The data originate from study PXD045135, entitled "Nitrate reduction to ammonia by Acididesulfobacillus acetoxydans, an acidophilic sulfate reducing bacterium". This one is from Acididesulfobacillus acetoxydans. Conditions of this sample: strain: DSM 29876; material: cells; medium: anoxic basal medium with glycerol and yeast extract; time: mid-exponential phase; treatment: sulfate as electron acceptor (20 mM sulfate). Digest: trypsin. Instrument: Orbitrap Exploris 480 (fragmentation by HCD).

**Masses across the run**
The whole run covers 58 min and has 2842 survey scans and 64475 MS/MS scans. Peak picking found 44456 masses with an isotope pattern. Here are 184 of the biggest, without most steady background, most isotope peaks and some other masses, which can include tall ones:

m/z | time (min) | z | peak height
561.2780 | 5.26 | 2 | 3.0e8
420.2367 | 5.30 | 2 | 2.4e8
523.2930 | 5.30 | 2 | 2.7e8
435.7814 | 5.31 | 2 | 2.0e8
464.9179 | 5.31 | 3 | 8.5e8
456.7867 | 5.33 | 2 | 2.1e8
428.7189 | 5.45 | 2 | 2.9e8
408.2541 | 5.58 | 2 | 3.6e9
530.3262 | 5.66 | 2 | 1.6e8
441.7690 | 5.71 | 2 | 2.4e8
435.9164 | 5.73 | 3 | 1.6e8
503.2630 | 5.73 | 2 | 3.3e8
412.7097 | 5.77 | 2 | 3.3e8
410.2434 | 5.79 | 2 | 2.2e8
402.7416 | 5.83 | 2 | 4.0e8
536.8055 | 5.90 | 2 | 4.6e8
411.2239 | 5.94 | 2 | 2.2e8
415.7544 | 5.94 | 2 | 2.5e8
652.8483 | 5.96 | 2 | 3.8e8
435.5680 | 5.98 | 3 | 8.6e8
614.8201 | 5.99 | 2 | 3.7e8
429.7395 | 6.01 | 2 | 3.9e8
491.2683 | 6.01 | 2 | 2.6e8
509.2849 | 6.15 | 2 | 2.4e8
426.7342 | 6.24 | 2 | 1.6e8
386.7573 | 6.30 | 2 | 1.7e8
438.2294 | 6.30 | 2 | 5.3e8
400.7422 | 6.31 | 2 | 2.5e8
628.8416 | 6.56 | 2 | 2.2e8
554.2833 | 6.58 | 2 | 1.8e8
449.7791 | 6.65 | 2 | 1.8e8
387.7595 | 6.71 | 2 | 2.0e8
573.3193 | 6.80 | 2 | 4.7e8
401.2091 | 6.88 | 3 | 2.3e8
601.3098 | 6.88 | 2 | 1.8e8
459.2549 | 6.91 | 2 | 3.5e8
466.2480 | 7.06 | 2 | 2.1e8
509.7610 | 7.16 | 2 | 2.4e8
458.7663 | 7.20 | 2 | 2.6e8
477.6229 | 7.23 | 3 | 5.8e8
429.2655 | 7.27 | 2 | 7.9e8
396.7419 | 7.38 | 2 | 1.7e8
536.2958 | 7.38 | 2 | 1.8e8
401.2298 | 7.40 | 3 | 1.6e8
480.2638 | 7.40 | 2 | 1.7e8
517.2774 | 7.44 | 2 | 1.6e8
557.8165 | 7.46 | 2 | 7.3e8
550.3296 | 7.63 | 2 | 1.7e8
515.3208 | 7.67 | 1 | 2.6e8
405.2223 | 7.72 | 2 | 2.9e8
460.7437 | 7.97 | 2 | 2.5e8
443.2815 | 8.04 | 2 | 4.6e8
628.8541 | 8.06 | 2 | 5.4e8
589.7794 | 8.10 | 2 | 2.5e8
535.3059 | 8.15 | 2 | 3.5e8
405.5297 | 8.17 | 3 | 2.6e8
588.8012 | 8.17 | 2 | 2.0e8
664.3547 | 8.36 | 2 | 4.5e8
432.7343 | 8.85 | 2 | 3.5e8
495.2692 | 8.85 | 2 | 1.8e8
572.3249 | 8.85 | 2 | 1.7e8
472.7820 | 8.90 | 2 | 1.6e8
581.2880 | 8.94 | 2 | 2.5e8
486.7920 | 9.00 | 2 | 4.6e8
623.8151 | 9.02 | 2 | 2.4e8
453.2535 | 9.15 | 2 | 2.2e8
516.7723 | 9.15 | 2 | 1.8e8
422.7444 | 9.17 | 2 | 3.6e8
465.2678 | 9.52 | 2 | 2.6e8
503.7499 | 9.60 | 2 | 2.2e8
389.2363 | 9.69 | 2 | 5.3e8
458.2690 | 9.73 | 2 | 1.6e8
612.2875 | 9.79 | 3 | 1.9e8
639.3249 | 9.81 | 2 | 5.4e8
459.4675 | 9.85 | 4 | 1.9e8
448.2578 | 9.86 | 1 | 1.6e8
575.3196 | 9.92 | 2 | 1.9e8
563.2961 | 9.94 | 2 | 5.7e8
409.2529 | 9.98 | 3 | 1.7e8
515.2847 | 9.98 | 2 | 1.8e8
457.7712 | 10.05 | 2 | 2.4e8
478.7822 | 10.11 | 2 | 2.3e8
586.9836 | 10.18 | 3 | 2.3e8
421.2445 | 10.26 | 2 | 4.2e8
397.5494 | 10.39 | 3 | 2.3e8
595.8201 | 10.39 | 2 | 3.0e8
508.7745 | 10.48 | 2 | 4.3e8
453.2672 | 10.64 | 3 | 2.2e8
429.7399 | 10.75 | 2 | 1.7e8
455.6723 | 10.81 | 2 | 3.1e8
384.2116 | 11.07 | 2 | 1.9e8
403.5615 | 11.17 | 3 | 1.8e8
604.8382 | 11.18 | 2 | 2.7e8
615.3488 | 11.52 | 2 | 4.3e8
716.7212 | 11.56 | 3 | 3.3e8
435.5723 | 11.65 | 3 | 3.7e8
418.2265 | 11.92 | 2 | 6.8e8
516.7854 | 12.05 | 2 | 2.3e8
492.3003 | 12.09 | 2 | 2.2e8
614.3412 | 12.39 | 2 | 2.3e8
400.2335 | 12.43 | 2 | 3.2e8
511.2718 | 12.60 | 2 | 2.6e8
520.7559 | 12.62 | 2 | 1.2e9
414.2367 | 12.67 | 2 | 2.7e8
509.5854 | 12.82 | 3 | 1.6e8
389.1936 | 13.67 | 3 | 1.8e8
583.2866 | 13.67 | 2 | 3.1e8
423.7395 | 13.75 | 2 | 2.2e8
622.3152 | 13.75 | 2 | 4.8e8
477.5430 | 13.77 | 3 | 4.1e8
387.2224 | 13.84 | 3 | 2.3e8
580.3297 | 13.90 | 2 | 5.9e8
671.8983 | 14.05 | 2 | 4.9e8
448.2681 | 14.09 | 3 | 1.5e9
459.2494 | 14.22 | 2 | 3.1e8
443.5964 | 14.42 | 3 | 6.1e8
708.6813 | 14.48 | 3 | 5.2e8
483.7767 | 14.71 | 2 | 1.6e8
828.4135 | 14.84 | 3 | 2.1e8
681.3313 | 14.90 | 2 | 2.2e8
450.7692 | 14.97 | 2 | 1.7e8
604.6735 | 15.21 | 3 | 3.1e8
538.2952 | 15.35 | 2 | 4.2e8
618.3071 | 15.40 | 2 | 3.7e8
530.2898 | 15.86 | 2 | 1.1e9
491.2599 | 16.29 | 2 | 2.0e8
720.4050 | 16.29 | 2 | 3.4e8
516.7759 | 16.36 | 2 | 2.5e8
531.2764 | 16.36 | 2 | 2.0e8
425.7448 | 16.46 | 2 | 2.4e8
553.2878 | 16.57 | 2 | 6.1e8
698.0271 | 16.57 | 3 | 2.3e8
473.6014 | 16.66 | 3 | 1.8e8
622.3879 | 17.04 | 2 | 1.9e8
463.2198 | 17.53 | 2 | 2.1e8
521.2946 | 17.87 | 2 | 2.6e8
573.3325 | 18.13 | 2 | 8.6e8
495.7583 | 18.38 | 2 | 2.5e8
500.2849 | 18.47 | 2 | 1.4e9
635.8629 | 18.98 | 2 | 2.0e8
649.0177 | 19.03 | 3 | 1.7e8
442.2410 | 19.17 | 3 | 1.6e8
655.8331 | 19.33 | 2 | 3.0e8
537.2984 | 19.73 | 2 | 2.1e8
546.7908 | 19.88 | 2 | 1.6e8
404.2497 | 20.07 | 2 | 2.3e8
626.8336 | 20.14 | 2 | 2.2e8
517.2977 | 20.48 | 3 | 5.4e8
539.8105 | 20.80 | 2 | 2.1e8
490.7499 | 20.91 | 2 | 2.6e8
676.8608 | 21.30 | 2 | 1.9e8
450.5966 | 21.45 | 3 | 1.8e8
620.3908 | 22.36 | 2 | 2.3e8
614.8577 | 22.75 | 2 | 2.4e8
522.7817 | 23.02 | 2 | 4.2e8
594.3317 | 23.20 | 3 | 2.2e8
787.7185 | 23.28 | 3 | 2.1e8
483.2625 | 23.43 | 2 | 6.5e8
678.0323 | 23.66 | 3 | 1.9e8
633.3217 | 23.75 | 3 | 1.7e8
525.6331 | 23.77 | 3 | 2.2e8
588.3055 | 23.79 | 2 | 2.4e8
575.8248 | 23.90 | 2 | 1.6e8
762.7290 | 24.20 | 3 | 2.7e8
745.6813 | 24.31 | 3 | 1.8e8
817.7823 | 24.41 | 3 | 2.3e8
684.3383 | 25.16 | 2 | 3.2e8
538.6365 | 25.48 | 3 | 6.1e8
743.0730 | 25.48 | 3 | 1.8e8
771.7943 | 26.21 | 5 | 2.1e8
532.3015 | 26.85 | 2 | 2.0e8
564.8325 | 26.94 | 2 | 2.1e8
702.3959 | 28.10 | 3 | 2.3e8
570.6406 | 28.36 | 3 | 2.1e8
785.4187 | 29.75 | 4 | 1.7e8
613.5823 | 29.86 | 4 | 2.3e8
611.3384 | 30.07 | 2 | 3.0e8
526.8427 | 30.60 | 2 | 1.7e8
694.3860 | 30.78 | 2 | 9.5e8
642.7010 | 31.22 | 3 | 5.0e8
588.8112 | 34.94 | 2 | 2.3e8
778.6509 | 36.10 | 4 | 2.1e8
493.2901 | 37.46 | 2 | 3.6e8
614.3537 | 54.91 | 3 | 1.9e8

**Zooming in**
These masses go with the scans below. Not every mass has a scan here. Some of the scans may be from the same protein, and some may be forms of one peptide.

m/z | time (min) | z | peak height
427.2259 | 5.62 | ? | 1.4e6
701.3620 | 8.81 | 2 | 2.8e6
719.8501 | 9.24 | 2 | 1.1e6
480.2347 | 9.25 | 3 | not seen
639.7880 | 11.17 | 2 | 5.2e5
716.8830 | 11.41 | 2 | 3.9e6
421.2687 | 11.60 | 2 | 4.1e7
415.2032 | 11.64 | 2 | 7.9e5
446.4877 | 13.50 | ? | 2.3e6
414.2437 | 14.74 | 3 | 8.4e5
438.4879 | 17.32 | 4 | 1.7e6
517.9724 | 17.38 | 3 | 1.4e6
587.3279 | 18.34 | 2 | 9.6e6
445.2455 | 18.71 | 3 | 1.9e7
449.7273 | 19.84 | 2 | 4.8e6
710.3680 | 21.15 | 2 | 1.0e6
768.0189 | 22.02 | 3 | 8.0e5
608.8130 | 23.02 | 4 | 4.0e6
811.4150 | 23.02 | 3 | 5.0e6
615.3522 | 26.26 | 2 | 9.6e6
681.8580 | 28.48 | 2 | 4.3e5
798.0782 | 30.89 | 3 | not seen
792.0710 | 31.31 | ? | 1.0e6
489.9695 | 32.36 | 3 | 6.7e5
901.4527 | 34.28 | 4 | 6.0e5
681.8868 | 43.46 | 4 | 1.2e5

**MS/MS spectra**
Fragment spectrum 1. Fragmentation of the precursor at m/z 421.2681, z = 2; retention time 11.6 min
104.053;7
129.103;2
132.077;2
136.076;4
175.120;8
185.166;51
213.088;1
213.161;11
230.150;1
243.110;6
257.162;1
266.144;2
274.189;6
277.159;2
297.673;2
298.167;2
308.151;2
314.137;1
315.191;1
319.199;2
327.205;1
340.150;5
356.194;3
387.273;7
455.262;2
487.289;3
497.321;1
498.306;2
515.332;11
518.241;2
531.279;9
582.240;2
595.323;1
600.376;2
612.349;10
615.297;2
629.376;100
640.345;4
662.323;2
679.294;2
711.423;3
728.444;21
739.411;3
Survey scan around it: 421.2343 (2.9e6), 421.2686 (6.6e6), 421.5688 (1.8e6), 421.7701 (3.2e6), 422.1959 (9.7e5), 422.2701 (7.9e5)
Identified fragments:
y1	175.12
a2	185.17
b2	213.16
int NQ	243.11
y2-NH3	257.16
y2	274.19
y5(2+)	315.19
b3	327.21
int NQI	356.19
y3	387.27
b4	455.26
y4-H2O	497.32
y4-NH3	498.31
y4	515.33
y5-NH3	612.35
y5	629.38
y6-NH3	711.42
y6	728.44
ID: LVNQIVR (99%)
Another precursor seems to contribute: TKSGIIMPDTAK, charge 3, m/z 421.23; its peaks: b2 230.15, y3 319.20, b5 487.29, y5 531.28, b6 600.38, y6 662.32

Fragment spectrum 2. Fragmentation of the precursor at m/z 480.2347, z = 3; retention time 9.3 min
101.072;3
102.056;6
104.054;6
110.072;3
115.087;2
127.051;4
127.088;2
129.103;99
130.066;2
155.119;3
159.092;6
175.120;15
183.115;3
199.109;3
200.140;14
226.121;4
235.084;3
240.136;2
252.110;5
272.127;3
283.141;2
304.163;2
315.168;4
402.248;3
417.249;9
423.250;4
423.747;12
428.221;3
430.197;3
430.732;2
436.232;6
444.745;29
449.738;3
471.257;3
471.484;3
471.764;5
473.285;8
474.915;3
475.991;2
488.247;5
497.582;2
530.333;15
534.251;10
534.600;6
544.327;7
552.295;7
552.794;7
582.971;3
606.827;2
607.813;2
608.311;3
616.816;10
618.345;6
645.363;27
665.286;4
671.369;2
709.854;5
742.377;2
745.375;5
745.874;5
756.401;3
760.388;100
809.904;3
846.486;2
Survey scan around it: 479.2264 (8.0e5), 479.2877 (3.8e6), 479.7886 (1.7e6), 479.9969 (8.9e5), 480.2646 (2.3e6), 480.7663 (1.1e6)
Identified fragments:
immonium Q	101.07
immonium E	102.06
immonium M	104.05
immonium H	110.07
y1	175.12
b2-NH3	235.08
b2	252.11
y3	402.25
y4	473.29
b5	534.25
y5	544.33
y6	645.36
b6	665.29
y7-H2O	756.40
ID: NHPGQMETAANIR (99%)
Another precursor seems to contribute: AKDDILER, charge 2, m/z 480.26; its peaks: b2 200.14, y2 304.16, b3 315.17, y3 417.25, b4 430.20, y4 530.33, y6 760.39

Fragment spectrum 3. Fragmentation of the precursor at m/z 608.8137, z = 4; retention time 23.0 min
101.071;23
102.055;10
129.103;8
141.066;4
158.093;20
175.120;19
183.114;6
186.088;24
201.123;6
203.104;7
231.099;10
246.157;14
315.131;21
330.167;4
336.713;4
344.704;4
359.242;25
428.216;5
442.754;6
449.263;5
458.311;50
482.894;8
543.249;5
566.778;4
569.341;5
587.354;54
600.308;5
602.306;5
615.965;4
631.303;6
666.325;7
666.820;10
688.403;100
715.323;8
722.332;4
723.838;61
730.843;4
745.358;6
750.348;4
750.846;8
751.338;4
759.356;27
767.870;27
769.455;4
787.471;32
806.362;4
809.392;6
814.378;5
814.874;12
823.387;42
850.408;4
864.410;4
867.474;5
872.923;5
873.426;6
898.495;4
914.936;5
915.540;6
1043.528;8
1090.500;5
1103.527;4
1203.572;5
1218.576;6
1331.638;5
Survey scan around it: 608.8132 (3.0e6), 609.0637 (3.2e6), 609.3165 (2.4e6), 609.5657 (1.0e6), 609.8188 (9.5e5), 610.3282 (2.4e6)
Identified fragments:
immonium Q	101.07
immonium E	102.06
a2	158.09
y1	175.12
int VT-H2O	183.11
b2	186.09
int VT	201.12
int TE-CO	203.10
int TE	231.10
y2	246.16
b3	315.13
int VTE	330.17
y6(2+)	344.70
y3	359.24
b4	428.22
y8-H2O(2+)	449.26
y4	458.31
b12(3+)	482.89
b5	543.25
y5-H2O	569.34
y5	587.35
b16(3+)	615.97
b11(2+)	666.33
b11(2+) iso1	666.82
y6	688.40
b12-NH3(2+)	715.32
b12(2+)	723.84
b13-H2O(2+)	750.35
b13-NH3(2+)	750.85
b13(2+)	759.36
y7-H2O	769.46
y7	787.47
b14-H2O(2+)	814.38
b14-NH3(2+)	814.87
b14(2+)	823.39
b15-NH3(2+)	864.41
b15(2+)	872.92
b15(2+) iso1	873.43
y8-NH3	898.50
b16-NH3(2+)	914.94
b11	1331.64
ID: NAEIDKRQDFNDAQVTEVLAR (99%)

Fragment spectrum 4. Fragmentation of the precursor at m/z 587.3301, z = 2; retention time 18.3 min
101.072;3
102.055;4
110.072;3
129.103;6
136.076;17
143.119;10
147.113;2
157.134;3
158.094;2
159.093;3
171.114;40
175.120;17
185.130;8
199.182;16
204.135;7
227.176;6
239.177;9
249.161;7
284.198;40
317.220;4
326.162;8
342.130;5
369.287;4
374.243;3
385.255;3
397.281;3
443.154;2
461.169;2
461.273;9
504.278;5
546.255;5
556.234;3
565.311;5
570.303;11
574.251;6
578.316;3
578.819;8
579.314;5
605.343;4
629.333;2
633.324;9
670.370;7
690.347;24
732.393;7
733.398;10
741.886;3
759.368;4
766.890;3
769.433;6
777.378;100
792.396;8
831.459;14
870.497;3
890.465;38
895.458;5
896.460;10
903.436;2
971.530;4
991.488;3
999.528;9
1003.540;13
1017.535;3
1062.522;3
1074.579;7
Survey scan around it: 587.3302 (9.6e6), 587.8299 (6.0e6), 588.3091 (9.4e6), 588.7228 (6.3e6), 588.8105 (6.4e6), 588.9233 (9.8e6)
Identified fragments:
y1-H2O	129.10
a2	143.12
y1	147.11
int AL-CO	157.13
b2	171.11
int AL	185.13
int LI-CO	199.18
y2	204.14
int LI	227.18
b3	284.20
y3	317.22
a4	369.29
y4	374.24
b4	397.28
y5	461.27
precursor-NH3(2+)	578.82
y7	633.32
y8	690.35
y9-H2O	759.37
y9	777.38
y10	890.47
y11	1003.54
y12	1074.58
ID: VALISGGDSGIGK (99%)
Another precursor seems to contribute: WRVVEVTER, charge 2, m/z 587.33; its peaks: y1 175.12, y4 504.28, b5 670.37, y6 732.39, y7 831.46, b8 999.53

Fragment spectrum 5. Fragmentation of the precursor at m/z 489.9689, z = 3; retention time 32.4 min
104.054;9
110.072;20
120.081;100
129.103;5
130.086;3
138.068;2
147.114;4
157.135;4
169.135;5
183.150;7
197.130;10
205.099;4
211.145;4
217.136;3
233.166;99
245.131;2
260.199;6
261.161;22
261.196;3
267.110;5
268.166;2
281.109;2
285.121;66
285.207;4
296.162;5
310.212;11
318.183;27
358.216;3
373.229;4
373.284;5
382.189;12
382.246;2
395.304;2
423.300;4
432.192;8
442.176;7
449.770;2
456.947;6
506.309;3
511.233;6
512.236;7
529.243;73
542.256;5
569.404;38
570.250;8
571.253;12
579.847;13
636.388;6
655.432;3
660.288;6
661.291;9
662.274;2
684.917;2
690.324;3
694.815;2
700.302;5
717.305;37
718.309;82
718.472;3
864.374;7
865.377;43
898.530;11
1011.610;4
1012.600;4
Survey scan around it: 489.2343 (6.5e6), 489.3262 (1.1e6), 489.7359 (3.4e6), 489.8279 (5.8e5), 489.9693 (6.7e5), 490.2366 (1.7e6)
Identified fragments:
immonium F	120.08
y1-H2O	129.10
y1-NH3	130.09
y1	147.11
a2	169.14
b2	197.13
y2	260.20
b3	310.21
int PLF	358.22
y8(2+)	449.77
y12(3+)	456.95
y9(2+)	506.31
y10(2+)	579.85
y11(2+)	636.39
y6	655.43
y12(2+)	684.92
y8	898.53
y9	1011.61
ID: VPLFIGWARPALK (99%)
Another precursor seems to contribute: LFGMPFHE, charge 2, m/z 489.23; its peaks: b2 261.16, y2 285.12, b3 318.18, y3 432.19, y4 529.24, y5 660.29, y6 717.31, y7 864.37

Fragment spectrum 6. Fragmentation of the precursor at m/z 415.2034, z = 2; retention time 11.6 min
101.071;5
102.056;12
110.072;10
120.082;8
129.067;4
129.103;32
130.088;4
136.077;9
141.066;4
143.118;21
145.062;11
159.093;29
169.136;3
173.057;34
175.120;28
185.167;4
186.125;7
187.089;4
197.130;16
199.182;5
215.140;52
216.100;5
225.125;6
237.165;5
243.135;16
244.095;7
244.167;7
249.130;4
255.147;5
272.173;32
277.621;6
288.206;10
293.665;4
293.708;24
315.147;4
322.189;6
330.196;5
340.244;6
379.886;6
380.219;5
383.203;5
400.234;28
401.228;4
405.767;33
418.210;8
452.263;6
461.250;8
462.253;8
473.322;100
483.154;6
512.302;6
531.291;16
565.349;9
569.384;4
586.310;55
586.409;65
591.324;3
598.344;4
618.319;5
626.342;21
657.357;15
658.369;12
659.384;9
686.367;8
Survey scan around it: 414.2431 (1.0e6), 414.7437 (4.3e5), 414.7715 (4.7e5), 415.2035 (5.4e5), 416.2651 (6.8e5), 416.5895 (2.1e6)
Identified fragments:
immonium Q	101.07
a2	145.06
immonium W	159.09
b2	173.06
y1	175.12
a3	216.10
b3	244.10
y2-NH3	255.15
y2	272.17
y4(2+)	293.67
int GAW	315.15
y3-NH3	383.20
y3	400.23
y4	586.31
y5	657.36
ID: DGAWQPR (99%)

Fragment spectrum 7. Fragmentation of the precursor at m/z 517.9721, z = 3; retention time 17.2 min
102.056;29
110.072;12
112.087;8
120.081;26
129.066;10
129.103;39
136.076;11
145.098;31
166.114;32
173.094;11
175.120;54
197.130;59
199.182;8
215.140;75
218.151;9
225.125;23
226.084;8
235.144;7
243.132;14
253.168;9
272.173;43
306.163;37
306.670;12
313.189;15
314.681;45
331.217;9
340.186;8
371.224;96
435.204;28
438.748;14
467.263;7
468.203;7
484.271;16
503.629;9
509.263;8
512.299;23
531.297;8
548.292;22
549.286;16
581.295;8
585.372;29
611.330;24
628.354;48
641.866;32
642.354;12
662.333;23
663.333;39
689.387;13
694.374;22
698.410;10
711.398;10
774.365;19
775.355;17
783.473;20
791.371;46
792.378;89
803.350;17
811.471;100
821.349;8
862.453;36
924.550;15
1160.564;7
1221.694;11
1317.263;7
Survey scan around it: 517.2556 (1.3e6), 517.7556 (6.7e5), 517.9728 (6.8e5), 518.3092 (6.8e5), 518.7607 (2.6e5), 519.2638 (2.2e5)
Identified fragments:
immonium E	102.06
immonium R-NH3	112.09
y2(2+)	166.11
y1	175.12
b2-NH3	253.17
y5-NH3(2+)	306.16
y5(2+)	314.68
y2	331.22
int LPE	340.19
y6(2+)	371.22
y8(2+)	484.27
precursor-NH3(3+)	512.30
y4	531.30
b5	585.37
y5-NH3	611.33
y5	628.35
y11(2+)	641.87
b12(2+)	689.39
y12-NH3(2+)	711.40
a7	783.47
b7	811.47
b8	924.55
b11	1221.69
ID: IRTTLPELPAERR (99%)

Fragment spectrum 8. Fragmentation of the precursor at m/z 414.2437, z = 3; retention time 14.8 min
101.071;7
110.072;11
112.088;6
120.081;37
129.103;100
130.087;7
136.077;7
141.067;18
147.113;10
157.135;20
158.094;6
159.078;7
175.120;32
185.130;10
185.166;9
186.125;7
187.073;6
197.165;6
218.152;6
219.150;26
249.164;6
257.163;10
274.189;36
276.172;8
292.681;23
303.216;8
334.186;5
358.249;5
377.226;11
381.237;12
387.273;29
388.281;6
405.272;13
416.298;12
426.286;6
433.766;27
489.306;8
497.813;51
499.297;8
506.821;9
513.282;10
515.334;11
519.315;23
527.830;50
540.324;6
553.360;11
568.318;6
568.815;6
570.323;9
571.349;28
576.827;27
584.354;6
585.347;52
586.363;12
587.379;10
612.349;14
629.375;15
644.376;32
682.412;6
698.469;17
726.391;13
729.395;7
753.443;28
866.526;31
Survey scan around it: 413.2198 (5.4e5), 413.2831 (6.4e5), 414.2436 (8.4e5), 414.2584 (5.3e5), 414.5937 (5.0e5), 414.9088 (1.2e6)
Against scan 1, this peptide measures about 399.19 Da heavier. Recurring here: that scan's y1, y2, y3, y4 and y5. Shifted by that mass: that scan's b2 to 612.35 (b6 here), b3 to 726.39 (b7 here).
Identified fragments:
immonium Q	101.07
immonium R-NH3	112.09
y1-NH3	158.09
a2	159.08
y1	175.12
b2	187.07
y2-NH3	257.16
y2	274.19
y3	387.27
int GRLV	426.29
b5	513.28
y4	515.33
y9-NH3(2+)	519.32
y9(2+)	527.83
y10-NH3(2+)	576.83
a6	584.35
y10(2+)	585.35
b6	612.35
y5	629.38
b7	726.39
ID: ADGRLVNQIVR (99%)
Another precursor seems to contribute: VFKLAEHLKR, charge 3, m/z 414.26; its peaks: y2 303.22, y3 416.30, y4 553.36, y6 753.44, y7 866.53

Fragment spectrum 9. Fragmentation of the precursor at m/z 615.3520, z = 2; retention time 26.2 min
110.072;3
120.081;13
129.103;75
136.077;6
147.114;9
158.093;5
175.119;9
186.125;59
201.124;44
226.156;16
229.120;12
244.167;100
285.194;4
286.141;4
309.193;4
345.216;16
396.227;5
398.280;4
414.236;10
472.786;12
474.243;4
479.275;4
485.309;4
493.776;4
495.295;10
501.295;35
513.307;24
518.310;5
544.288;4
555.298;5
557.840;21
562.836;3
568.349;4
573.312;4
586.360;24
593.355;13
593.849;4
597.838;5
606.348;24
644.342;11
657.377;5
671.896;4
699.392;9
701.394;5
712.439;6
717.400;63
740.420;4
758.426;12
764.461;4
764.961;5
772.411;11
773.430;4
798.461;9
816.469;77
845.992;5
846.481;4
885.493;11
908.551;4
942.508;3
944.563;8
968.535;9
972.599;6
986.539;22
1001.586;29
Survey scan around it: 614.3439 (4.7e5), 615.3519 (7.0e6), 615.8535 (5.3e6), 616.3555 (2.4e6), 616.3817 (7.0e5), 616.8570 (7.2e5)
Identified fragments:
y1-H2O	129.10
y1	147.11
int GK	186.13
a2	201.12
y2-H2O	226.16
b2	229.12
y2	244.17
int GKV	285.19
b3	286.14
y3	345.22
b4-H2O	396.23
int LGKV	398.28
b4	414.24
y9(2+)	472.79
a5	485.31
b10(2+)	493.78
b5-H2O	495.30
y10(2+)	501.30
b5	513.31
y11(2+)	557.84
y6-H2O	568.35
y6	586.36
precursor-H2O(2+)	606.35
b6	644.34
y7-H2O	699.39
y7	717.40
b8	772.41
y8-H2O	798.46
y8	816.47
b9	885.49
y9	944.56
b10-H2O	968.54
b10	986.54
y10	1001.59
ID: DLGKVMGALTPK (99%)

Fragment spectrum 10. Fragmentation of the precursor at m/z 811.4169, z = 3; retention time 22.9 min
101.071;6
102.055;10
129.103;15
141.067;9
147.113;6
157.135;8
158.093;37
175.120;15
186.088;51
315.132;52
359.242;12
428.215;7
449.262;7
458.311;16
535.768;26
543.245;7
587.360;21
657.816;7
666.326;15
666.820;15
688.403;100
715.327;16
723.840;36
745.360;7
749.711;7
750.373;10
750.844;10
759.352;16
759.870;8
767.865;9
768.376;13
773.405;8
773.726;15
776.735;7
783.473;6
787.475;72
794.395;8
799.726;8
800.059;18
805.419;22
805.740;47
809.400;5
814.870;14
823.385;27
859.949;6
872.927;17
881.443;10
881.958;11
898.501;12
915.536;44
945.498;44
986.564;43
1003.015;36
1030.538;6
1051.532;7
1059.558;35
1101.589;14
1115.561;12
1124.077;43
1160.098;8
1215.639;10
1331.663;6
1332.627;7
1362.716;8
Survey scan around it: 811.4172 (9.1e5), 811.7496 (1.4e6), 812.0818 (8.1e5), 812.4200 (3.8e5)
The same neutral mass as scan 3, in a different charge state and at about the same time. Recurring here: that scan's b14(2+), b15(2+), y1, y3, y4, y5, y6 and y7.
Identified fragments:
immonium Q	101.07
immonium E	102.06
a2	158.09
y1	175.12
b2	186.09
b3	315.13
y3	359.24
b4	428.22
y8-H2O(2+)	449.26
y4	458.31
b9(2+)	535.77
b5	543.25
y5	587.36
b11-NH3(2+)	657.82
b11(2+)	666.33
y6	688.40
b12-NH3(2+)	715.33
b12(2+)	723.84
b13-NH3(2+)	750.84
b13(2+)	759.35
y20(3+)	773.41
y7	787.48
y14-H2O(2+)	794.40
precursor-H2O(3+)	805.42
precursor-NH3(3+)	805.74
b14-NH3(2+)	814.87
b14(2+)	823.39
b15(2+)	872.93
y15(2+)	881.44
y8-NH3	898.50
y8	915.54
y16(2+)	945.50
y9	986.56
y17(2+)	1003.02
y18(2+)	1059.56
y10	1101.59
y19-NH3(2+)	1115.56
y19(2+)	1124.08
y11	1215.64
y12	1362.72
ID: NAEIDKRQDFNDAQVTEVLAR (99%)

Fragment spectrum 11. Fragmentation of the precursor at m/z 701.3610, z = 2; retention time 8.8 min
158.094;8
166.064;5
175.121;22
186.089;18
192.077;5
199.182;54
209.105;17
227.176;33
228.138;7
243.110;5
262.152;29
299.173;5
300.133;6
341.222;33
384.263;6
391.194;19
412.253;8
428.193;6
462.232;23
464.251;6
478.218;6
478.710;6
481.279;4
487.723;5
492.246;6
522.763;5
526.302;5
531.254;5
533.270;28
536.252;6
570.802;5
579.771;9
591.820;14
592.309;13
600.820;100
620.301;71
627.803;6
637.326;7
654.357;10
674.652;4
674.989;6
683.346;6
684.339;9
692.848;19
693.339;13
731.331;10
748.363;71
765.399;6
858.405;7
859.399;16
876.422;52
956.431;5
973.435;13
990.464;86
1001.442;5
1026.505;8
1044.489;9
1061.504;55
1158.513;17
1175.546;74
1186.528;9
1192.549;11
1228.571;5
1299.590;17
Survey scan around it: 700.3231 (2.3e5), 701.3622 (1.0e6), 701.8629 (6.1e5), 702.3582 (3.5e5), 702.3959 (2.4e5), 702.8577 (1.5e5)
Identified fragments:
y1-NH3	158.09
y1	175.12
int NA	186.09
a2	199.18
b2	227.18
int LN	228.14
int NQ	243.11
y2	262.15
int LNA	299.17
int NAN	300.13
b3	341.22
a4	384.26
y3	391.19
b4	412.25
int NANQ	428.19
y4	462.23
b5	526.30
y10(2+)	531.25
y5	533.27
y11-NH3(2+)	579.77
y6	620.30
b6-NH3	637.33
b6	654.36
precursor-NH3(2+)	692.85
y7-NH3	731.33
y7	748.36
b7-NH3	765.40
y8-H2O	858.41
y8-NH3	859.40
y8	876.42
y9-NH3	973.44
y9	990.46
y10-NH3	1044.49
y10	1061.50
y11-NH3	1158.51
y11	1175.55
ID: LLNANQQSAAESR (99%)

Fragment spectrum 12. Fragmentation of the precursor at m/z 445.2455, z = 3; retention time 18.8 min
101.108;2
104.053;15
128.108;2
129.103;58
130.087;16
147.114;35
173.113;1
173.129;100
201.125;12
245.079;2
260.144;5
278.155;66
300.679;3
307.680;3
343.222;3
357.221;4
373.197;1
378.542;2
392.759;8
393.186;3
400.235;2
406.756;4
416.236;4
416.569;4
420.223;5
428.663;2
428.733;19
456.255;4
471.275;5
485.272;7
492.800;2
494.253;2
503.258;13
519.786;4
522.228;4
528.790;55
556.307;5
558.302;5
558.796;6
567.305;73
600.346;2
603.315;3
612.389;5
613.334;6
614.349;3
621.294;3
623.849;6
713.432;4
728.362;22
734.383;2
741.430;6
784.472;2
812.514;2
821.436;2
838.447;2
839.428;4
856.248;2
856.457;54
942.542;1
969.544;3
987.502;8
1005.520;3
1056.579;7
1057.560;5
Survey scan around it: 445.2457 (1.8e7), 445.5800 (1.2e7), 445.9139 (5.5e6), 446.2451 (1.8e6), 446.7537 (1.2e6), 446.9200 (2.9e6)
Identified fragments:
immonium K	101.11
immonium M	104.05
y1-H2O	129.10
y1-NH3	130.09
y1	147.11
a2	173.13
b2	201.13
int ED	245.08
y2-H2O	260.14
y2	278.16
b5(2+)	300.68
b6(2+)	357.22
y9(3+)	378.54
y3	393.19
int KDR	400.24
b7(2+)	406.76
y10(3+)	416.24
y10(3+) iso1	416.57
b8(2+)	471.28
y8-H2O(2+)	494.25
y8(2+)	503.26
b9-H2O(2+)	519.79
y4	522.23
b9(2+)	528.79
y9-H2O(2+)	558.30
y9-NH3(2+)	558.80
y9(2+)	567.31
b5	600.35
y5	621.29
y10(2+)	623.85
b6	713.43
y6	734.38
y8-H2O	987.50
b9	1056.58
ID: SLKDRLVEDMK (99%)

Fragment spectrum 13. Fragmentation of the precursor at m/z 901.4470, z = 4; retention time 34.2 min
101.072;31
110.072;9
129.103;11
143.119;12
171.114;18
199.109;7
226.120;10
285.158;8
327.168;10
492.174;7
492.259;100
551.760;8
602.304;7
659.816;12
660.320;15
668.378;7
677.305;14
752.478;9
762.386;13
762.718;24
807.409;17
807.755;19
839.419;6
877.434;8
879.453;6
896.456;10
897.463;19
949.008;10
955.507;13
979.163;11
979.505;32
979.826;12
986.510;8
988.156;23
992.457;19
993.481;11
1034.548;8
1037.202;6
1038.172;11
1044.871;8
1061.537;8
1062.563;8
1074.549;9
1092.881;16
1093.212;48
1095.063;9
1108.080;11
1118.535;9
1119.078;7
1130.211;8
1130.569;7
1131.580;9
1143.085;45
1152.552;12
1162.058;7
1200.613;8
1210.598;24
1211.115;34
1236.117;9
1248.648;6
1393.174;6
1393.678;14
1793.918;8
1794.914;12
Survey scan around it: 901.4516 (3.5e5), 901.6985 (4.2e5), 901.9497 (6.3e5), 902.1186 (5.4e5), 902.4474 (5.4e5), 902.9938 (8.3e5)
Identified fragments:
immonium Q	101.07
immonium H	110.07
a2	171.11
b2	199.11
b3	327.17
y4	492.26
b11(2+)	602.30
b12(2+)	659.82
b12(2+) iso1	660.32
int PAQHQD	677.31
y20(3+)	762.39
y20(3+) iso1	762.72
y15(2+)	896.46
y29(3+)	1092.88
y29(3+) iso1	1093.21
y20(2+)	1143.09
y21(2+)	1200.61
ID: TPQPAFPAQHQDPPGLESLMNPRPLFEDPGYR (60%)

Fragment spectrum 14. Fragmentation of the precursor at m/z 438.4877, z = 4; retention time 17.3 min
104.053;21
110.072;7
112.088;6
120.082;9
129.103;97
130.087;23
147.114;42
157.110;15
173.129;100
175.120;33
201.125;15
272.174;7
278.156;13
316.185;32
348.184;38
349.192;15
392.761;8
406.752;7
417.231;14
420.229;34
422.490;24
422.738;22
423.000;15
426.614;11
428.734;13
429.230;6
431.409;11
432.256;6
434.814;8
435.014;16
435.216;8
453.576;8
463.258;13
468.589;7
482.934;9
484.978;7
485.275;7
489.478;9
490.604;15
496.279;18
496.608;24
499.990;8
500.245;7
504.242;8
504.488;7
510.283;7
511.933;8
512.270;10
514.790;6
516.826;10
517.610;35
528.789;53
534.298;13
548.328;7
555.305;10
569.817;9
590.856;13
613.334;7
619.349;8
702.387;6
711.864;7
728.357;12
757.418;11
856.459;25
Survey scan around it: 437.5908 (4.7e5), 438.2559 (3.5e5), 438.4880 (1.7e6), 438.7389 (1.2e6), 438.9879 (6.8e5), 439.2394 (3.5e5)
Compared with scan 12, this peptide measures about 417.21 Da heavier. Recurring here: scan 12's b2, b7(2+), b9(2+), y1 and y2. Moved by the same mass, divided by the ion's charge: scan 12's y8(2+) to 711.86 (y12(2+) here), y9(3+) to 517.61 (y13(3+) here), y10(3+) to 555.31 (y14(3+) here).
Identified fragments:
immonium M	104.05
immonium R-NH3	112.09
y1-H2O	129.10
y1-NH3	130.09
y1	147.11
a2	173.13
b2	201.13
y2	278.16
y6-CH4SO(2+)	316.19
y6(2+)	348.18
y3	349.19
b7(2+)	406.75
y4	420.23
precursor-CH4SO(4+)	422.49
precursor-CH4SO(4+) iso1	422.74
y13(3+)	517.61
b9(2+)	528.79
y5	548.33
y14(3+)	555.31
y12(2+)	711.86
ID: SLKDRLVEDM[Oxidation]KAAMK (99%)

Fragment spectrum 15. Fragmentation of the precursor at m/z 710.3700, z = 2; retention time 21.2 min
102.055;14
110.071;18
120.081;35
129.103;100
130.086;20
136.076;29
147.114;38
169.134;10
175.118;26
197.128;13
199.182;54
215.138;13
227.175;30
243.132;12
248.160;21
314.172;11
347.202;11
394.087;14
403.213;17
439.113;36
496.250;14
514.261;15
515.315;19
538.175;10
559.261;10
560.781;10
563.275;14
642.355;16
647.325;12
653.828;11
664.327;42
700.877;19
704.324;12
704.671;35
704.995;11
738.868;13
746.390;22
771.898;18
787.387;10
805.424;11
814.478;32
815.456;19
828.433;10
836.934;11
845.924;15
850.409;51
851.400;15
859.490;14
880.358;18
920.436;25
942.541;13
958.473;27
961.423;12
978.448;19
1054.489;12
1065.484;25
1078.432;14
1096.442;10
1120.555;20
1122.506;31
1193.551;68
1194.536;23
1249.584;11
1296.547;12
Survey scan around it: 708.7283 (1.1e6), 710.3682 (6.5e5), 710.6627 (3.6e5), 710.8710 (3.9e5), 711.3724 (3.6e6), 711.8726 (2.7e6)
Identified fragments:
y1	175.12
a2	199.18
b2	227.18
y3	347.20
y5	563.28
y12(2+)	653.83
y6	664.33
y7	850.41
y8-NH3	961.42
y8	978.45
y9	1065.48
y10	1122.51
y11	1193.55
ID: LLAGSQWTTDTAR (99%)

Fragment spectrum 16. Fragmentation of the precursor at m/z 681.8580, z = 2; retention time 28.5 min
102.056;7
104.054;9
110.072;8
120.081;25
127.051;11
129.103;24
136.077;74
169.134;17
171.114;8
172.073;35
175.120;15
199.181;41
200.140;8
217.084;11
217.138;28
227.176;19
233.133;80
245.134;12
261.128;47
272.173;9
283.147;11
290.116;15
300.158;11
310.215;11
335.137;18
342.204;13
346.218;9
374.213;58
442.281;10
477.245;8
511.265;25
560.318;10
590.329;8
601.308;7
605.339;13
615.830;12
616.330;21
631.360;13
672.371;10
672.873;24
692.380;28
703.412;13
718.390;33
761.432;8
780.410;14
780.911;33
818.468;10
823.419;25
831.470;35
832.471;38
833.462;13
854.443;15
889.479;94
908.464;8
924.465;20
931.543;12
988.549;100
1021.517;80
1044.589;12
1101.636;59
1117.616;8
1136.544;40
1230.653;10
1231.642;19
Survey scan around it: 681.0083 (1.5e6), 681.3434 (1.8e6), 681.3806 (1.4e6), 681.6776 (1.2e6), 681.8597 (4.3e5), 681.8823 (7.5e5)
Identified fragments:
immonium M	104.05
immonium Y	136.08
y1	175.12
a2	199.18
b2	227.18
y2	272.17
b3	342.20
y4	442.28
y9(2+)	511.27
y5	605.34
y6	692.38
y7	823.42
y8	924.47
y9	1021.52
y10	1136.54
ID: LLDPTMSYGLPR (90%)
Another precursor seems to contribute: GNYFSELGENVISAKQER, charge 3, m/z 681.01; its peaks: b2 172.07, b3 335.14, y4 560.32, y6 718.39, y7 831.47, y9 1044.59, y11 1230.65

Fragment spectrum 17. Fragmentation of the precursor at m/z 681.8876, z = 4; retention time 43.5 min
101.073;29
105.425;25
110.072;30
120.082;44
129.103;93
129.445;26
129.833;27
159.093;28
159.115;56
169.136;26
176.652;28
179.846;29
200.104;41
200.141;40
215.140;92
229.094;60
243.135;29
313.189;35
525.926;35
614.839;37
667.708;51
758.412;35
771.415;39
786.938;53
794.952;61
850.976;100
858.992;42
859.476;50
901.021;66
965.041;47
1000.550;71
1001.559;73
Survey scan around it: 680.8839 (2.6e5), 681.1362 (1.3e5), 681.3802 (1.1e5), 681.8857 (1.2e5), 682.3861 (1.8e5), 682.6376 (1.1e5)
Identified fragments:
immonium Q	101.07
y1-H2O	129.10
a2	215.14
b2	243.14
int LAQ	313.19
y18(2+)	850.98
y20(2+)	965.04
y21(2+)	1000.55
ID: ELAQAVIAEVGAGSAKDLGKVMGALTPK (60%)

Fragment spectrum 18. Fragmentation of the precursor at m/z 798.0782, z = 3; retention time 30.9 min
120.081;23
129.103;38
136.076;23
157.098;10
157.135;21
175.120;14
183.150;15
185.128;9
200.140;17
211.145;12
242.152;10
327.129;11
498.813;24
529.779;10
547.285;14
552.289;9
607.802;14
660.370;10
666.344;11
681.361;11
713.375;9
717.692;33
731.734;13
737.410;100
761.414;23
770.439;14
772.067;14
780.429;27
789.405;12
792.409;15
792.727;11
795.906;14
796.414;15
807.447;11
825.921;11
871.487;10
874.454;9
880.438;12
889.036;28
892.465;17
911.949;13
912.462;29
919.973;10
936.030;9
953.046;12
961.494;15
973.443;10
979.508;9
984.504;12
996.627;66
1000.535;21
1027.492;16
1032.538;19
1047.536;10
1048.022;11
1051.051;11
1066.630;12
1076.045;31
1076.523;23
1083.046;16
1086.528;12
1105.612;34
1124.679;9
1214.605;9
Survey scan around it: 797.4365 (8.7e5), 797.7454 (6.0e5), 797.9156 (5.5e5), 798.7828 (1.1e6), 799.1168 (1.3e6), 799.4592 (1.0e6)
Identified fragments:
immonium Y	136.08
y1	175.12
a2	200.14
precursor-NH3(3+)	792.41
y15(2+)	825.92
y17(2+)	911.95
y18(2+)	961.49
y20(2+)	1047.54
y21-CH4SO(2+)	1051.05
y21(2+)	1083.05
ID: QVATAVGDGAVAAVNAERYLM[Oxidation]NR (90%)

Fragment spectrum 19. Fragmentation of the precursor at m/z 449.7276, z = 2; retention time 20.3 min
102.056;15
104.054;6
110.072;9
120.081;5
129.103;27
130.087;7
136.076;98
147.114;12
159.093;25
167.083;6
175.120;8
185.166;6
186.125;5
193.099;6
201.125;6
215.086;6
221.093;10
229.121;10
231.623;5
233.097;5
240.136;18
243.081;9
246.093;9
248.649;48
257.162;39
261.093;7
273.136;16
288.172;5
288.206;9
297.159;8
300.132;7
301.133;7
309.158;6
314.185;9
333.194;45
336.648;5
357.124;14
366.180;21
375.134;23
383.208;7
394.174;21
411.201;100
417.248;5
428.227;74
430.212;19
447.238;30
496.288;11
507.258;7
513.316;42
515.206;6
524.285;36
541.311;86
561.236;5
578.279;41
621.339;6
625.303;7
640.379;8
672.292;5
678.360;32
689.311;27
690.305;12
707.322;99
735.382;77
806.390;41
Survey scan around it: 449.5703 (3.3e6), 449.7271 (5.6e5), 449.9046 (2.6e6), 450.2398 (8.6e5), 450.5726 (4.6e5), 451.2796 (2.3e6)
Identified fragments:
immonium E	102.06
immonium F	120.08
immonium Y	136.08
y1	175.12
a2	193.10
b2	221.09
y2	288.21
y3	417.25
y5	621.34
y6	678.36
y7	735.38
ID: YGGGFEIR (99%)
Another precursor seems to contribute: KGQNIVEMNWK, charge 3, m/z 449.57; its peaks: y1 147.11, b2 186.13, b3 314.19, y2 333.19, b4 428.23, y3 447.24, b5 541.31, y4 578.28, b6 640.38, y5 707.32, y6 806.39

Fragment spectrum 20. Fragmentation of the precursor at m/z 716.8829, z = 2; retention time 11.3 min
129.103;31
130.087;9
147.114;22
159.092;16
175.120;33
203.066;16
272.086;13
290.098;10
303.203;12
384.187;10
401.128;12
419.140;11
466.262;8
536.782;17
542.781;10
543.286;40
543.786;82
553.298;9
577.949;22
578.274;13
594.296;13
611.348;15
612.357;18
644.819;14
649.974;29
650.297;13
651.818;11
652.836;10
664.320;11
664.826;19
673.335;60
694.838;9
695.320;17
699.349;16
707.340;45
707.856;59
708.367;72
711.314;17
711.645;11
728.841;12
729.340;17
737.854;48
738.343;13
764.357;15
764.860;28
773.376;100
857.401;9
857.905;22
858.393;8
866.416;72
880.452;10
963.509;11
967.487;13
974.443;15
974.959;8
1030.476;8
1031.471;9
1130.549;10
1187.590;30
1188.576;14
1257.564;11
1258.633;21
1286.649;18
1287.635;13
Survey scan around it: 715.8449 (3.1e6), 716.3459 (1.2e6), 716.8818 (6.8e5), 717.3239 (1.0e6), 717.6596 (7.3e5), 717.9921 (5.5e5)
Identified fragments:
y1-H2O	129.10
y1-NH3	130.09
y1	147.11
y3	303.20
y4	466.26
y5	553.30
b11(2+)	594.30
y6-H2O	664.32
precursor-NH3(2+)	708.37
b8	880.45
y9	963.51
b9	967.49
b10	1130.55
b11	1187.59
b12	1286.65
ID: QANRPLAESYGVK (99%)

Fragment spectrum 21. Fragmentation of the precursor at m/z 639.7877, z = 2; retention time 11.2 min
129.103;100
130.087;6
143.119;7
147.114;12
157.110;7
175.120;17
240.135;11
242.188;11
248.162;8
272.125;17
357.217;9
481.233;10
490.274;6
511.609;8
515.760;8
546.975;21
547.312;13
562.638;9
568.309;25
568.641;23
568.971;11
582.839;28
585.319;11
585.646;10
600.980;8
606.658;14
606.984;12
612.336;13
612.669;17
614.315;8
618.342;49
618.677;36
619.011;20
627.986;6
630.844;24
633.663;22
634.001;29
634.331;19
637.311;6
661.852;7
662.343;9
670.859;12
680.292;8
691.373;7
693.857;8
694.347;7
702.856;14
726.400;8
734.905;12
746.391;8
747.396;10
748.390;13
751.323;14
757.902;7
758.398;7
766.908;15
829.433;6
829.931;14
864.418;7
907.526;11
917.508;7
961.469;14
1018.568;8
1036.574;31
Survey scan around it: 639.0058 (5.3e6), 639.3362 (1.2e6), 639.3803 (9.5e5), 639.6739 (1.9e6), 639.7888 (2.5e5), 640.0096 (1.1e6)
Identified fragments:
y1-H2O	157.11
y1	175.12
y9(2+)	481.23
y6	680.29
y7	751.32
y8	864.42
y9	961.47
ID: MGEPLASSDSER (90%)

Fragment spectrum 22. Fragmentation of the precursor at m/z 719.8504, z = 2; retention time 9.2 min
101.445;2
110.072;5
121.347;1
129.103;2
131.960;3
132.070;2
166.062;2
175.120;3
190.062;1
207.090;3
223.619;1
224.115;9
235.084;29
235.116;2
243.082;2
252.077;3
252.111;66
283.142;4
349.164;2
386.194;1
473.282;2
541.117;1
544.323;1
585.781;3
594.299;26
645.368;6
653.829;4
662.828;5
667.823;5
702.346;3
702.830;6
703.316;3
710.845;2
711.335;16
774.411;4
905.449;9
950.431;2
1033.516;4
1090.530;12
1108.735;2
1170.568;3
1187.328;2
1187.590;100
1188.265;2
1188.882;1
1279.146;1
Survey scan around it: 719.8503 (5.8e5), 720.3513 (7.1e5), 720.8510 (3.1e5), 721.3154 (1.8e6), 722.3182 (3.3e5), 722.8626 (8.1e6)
The same neutral mass as scan 2, in a different charge state and at about the same time. Shared peaks include that scan's b2, y1, y4, y5 and y6.
Identified fragments:
immonium H	110.07
y1	175.12
a2	224.12
b2-NH3	235.08
b2	252.11
int PGQ	283.14
b3	349.16
y4	473.28
y5	544.32
y11-NH3(2+)	585.78
y11(2+)	594.30
y6	645.37
y12-H2O(2+)	653.83
y12(2+)	662.83
precursor-H2O(2+)	710.85
precursor-NH3(2+)	711.34
y7	774.41
y8	905.45
y9	1033.52
y10	1090.53
y11-NH3	1170.57
y11	1187.59
ID: NHPGQMETAANIR (99%)

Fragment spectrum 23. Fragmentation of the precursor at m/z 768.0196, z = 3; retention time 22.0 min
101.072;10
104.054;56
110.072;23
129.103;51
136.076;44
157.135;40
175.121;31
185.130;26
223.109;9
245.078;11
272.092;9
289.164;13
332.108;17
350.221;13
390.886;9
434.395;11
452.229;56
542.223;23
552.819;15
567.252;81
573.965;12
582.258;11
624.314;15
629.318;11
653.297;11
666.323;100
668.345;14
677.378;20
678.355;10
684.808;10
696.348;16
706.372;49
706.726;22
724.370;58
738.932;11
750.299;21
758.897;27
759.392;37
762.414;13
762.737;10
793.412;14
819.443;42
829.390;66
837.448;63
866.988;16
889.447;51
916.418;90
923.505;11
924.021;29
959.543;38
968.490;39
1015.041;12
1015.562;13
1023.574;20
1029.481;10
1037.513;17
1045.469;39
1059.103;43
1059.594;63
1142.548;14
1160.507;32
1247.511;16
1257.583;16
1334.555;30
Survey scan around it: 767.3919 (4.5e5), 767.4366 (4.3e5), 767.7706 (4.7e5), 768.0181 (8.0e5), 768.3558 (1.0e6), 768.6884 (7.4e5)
Identified fragments:
immonium M	104.05
immonium H	110.07
immonium Y	136.08
y1	175.12
int DE	245.08
y2	289.16
int SDE	332.11
b3	350.22
y3	452.23
y4	567.25
y5	666.32
b13-H2O(2+)	684.81
b7	724.37
b8-H2O	819.44
y6	829.39
b8	837.45
y7	916.42
b9	968.49
b10-H2O	1037.51
y8	1045.47
b11	1142.55
y9	1160.51
y10	1247.51
b12	1257.58
y11	1334.56
ID: LVHSGETIMSSDESYVDYNR (99%)

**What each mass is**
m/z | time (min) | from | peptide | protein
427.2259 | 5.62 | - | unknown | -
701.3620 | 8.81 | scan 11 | LLNANQQSAAESR | gatB
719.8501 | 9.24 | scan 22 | NHPGQMETAANIR | Fumarase/histidase, N-terminal (A0A8S0XAZ0)
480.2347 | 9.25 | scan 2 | NHPGQMETAANIR | Fumarase/histidase, N-terminal (A0A8S0XAZ0)
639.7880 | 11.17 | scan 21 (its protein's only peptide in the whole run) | MGEPLASSDSER | pfp (rests on one peptide)
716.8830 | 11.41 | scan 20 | QANRPLAESYGVK | Thioredoxin reductase (A0A8S0Y3M4)
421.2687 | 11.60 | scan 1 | LVNQIVR | Aspartyl/glutamyl-tRNA amidotransferase subunit B-related protein (A0A8S0Y0U8)
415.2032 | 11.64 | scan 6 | DGAWQPR | Fumarase/histidase, N-terminal (A0A8S0XAZ0)
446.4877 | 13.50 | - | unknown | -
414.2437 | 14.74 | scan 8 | ADGRLVNQIVR | Aspartyl/glutamyl-tRNA amidotransferase subunit B-related protein (A0A8S0Y0U8)
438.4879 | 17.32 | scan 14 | SLKDRLVEDM[Oxidation]KAAMK | Aspartyl/glutamyl-tRNA amidotransferase subunit B-related protein (A0A8S0Y0U8)
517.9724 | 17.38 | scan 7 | IRTTLPELPAERR | gatB
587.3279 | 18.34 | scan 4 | VALISGGDSGIGK | General stress protein 39 (A0A8S0XBU5)
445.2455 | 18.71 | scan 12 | SLKDRLVEDMK | Aspartyl/glutamyl-tRNA amidotransferase subunit B-related protein (A0A8S0Y0U8)
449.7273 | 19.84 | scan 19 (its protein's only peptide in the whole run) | YGGGFEIR | FeS cluster biogenesis (A0A8S0Y2T1) (rests on one peptide)
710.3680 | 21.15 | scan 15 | LLAGSQWTTDTAR | Fumarase/histidase, N-terminal (A0A8S0XAZ0)
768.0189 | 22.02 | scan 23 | LVHSGETIMSSDESYVDYNR | gatB
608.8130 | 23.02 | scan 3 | NAEIDKRQDFNDAQVTEVLAR | Aspartyl/glutamyl-tRNA amidotransferase subunit B-related protein (A0A8S0Y0U8)
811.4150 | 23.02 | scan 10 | NAEIDKRQDFNDAQVTEVLAR | Aspartyl/glutamyl-tRNA amidotransferase subunit B-related protein (A0A8S0Y0U8)
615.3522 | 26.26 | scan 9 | DLGKVMGALTPK | Aspartyl/glutamyl-tRNA amidotransferase subunit B-related protein (A0A8S0Y0U8)
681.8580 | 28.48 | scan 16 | LLDPTMSYGLPR | Fumarase/histidase, N-terminal (A0A8S0XAZ0)
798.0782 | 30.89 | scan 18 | QVATAVGDGAVAAVNAERYLM[Oxidation]NR | Thioredoxin reductase (A0A8S0Y3M4)
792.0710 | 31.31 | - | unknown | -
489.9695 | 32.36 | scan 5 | VPLFIGWARPALK | Dipicolinic acid synthetase, A subunit (A0A8S0WQB5)
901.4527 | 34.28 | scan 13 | TPQPAFPAQHQDPPGLESLMNPRPLFEDPGYR (uncertain) | General stress protein 39 (A0A8S0XBU5), if the peptide is right
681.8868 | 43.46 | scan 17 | ELAQAVIAEVGAGSAKDLGKVMGALTPK (uncertain) | Aspartyl/glutamyl-tRNA amidotransferase subunit B-related protein (A0A8S0Y0U8), if the peptide is right

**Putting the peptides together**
- Scans 1, 3, 8, 9, 10, 12 and 14: 6 peptides of Aspartyl/glutamyl-tRNA amidotransferase subunit B-related protein (DEACI_1271, A0A8S0Y0U8). These scans cover residues 2-16, 37-57, 119-130 and 135-145 of its 150 residues. Scan 17 may belong here too.
- Scans 2, 6, 15, 16 and 22: 4 peptides of Fumarase/histidase, N-terminal (DEACI_1139, A0A8S0XAZ0). These scans cover residues 264-276, 278-290, 300-306 and 393-404 of its 539 residues.
- Scans 7, 11 and 23: 3 peptides of Aspartyl/glutamyl-tRNA(Asn/Gln) amidotransferase subunit B (gatB, A0A8S0WQ50). These scans cover residues 134-153, 298-310 and 360-372 of its 482 residues.
- Scans 18 and 20: 2 peptides of Thioredoxin reductase (DEACI_2033, A0A8S0Y3M4). These scans cover residues 59-71 and 401-423 of its 427 residues.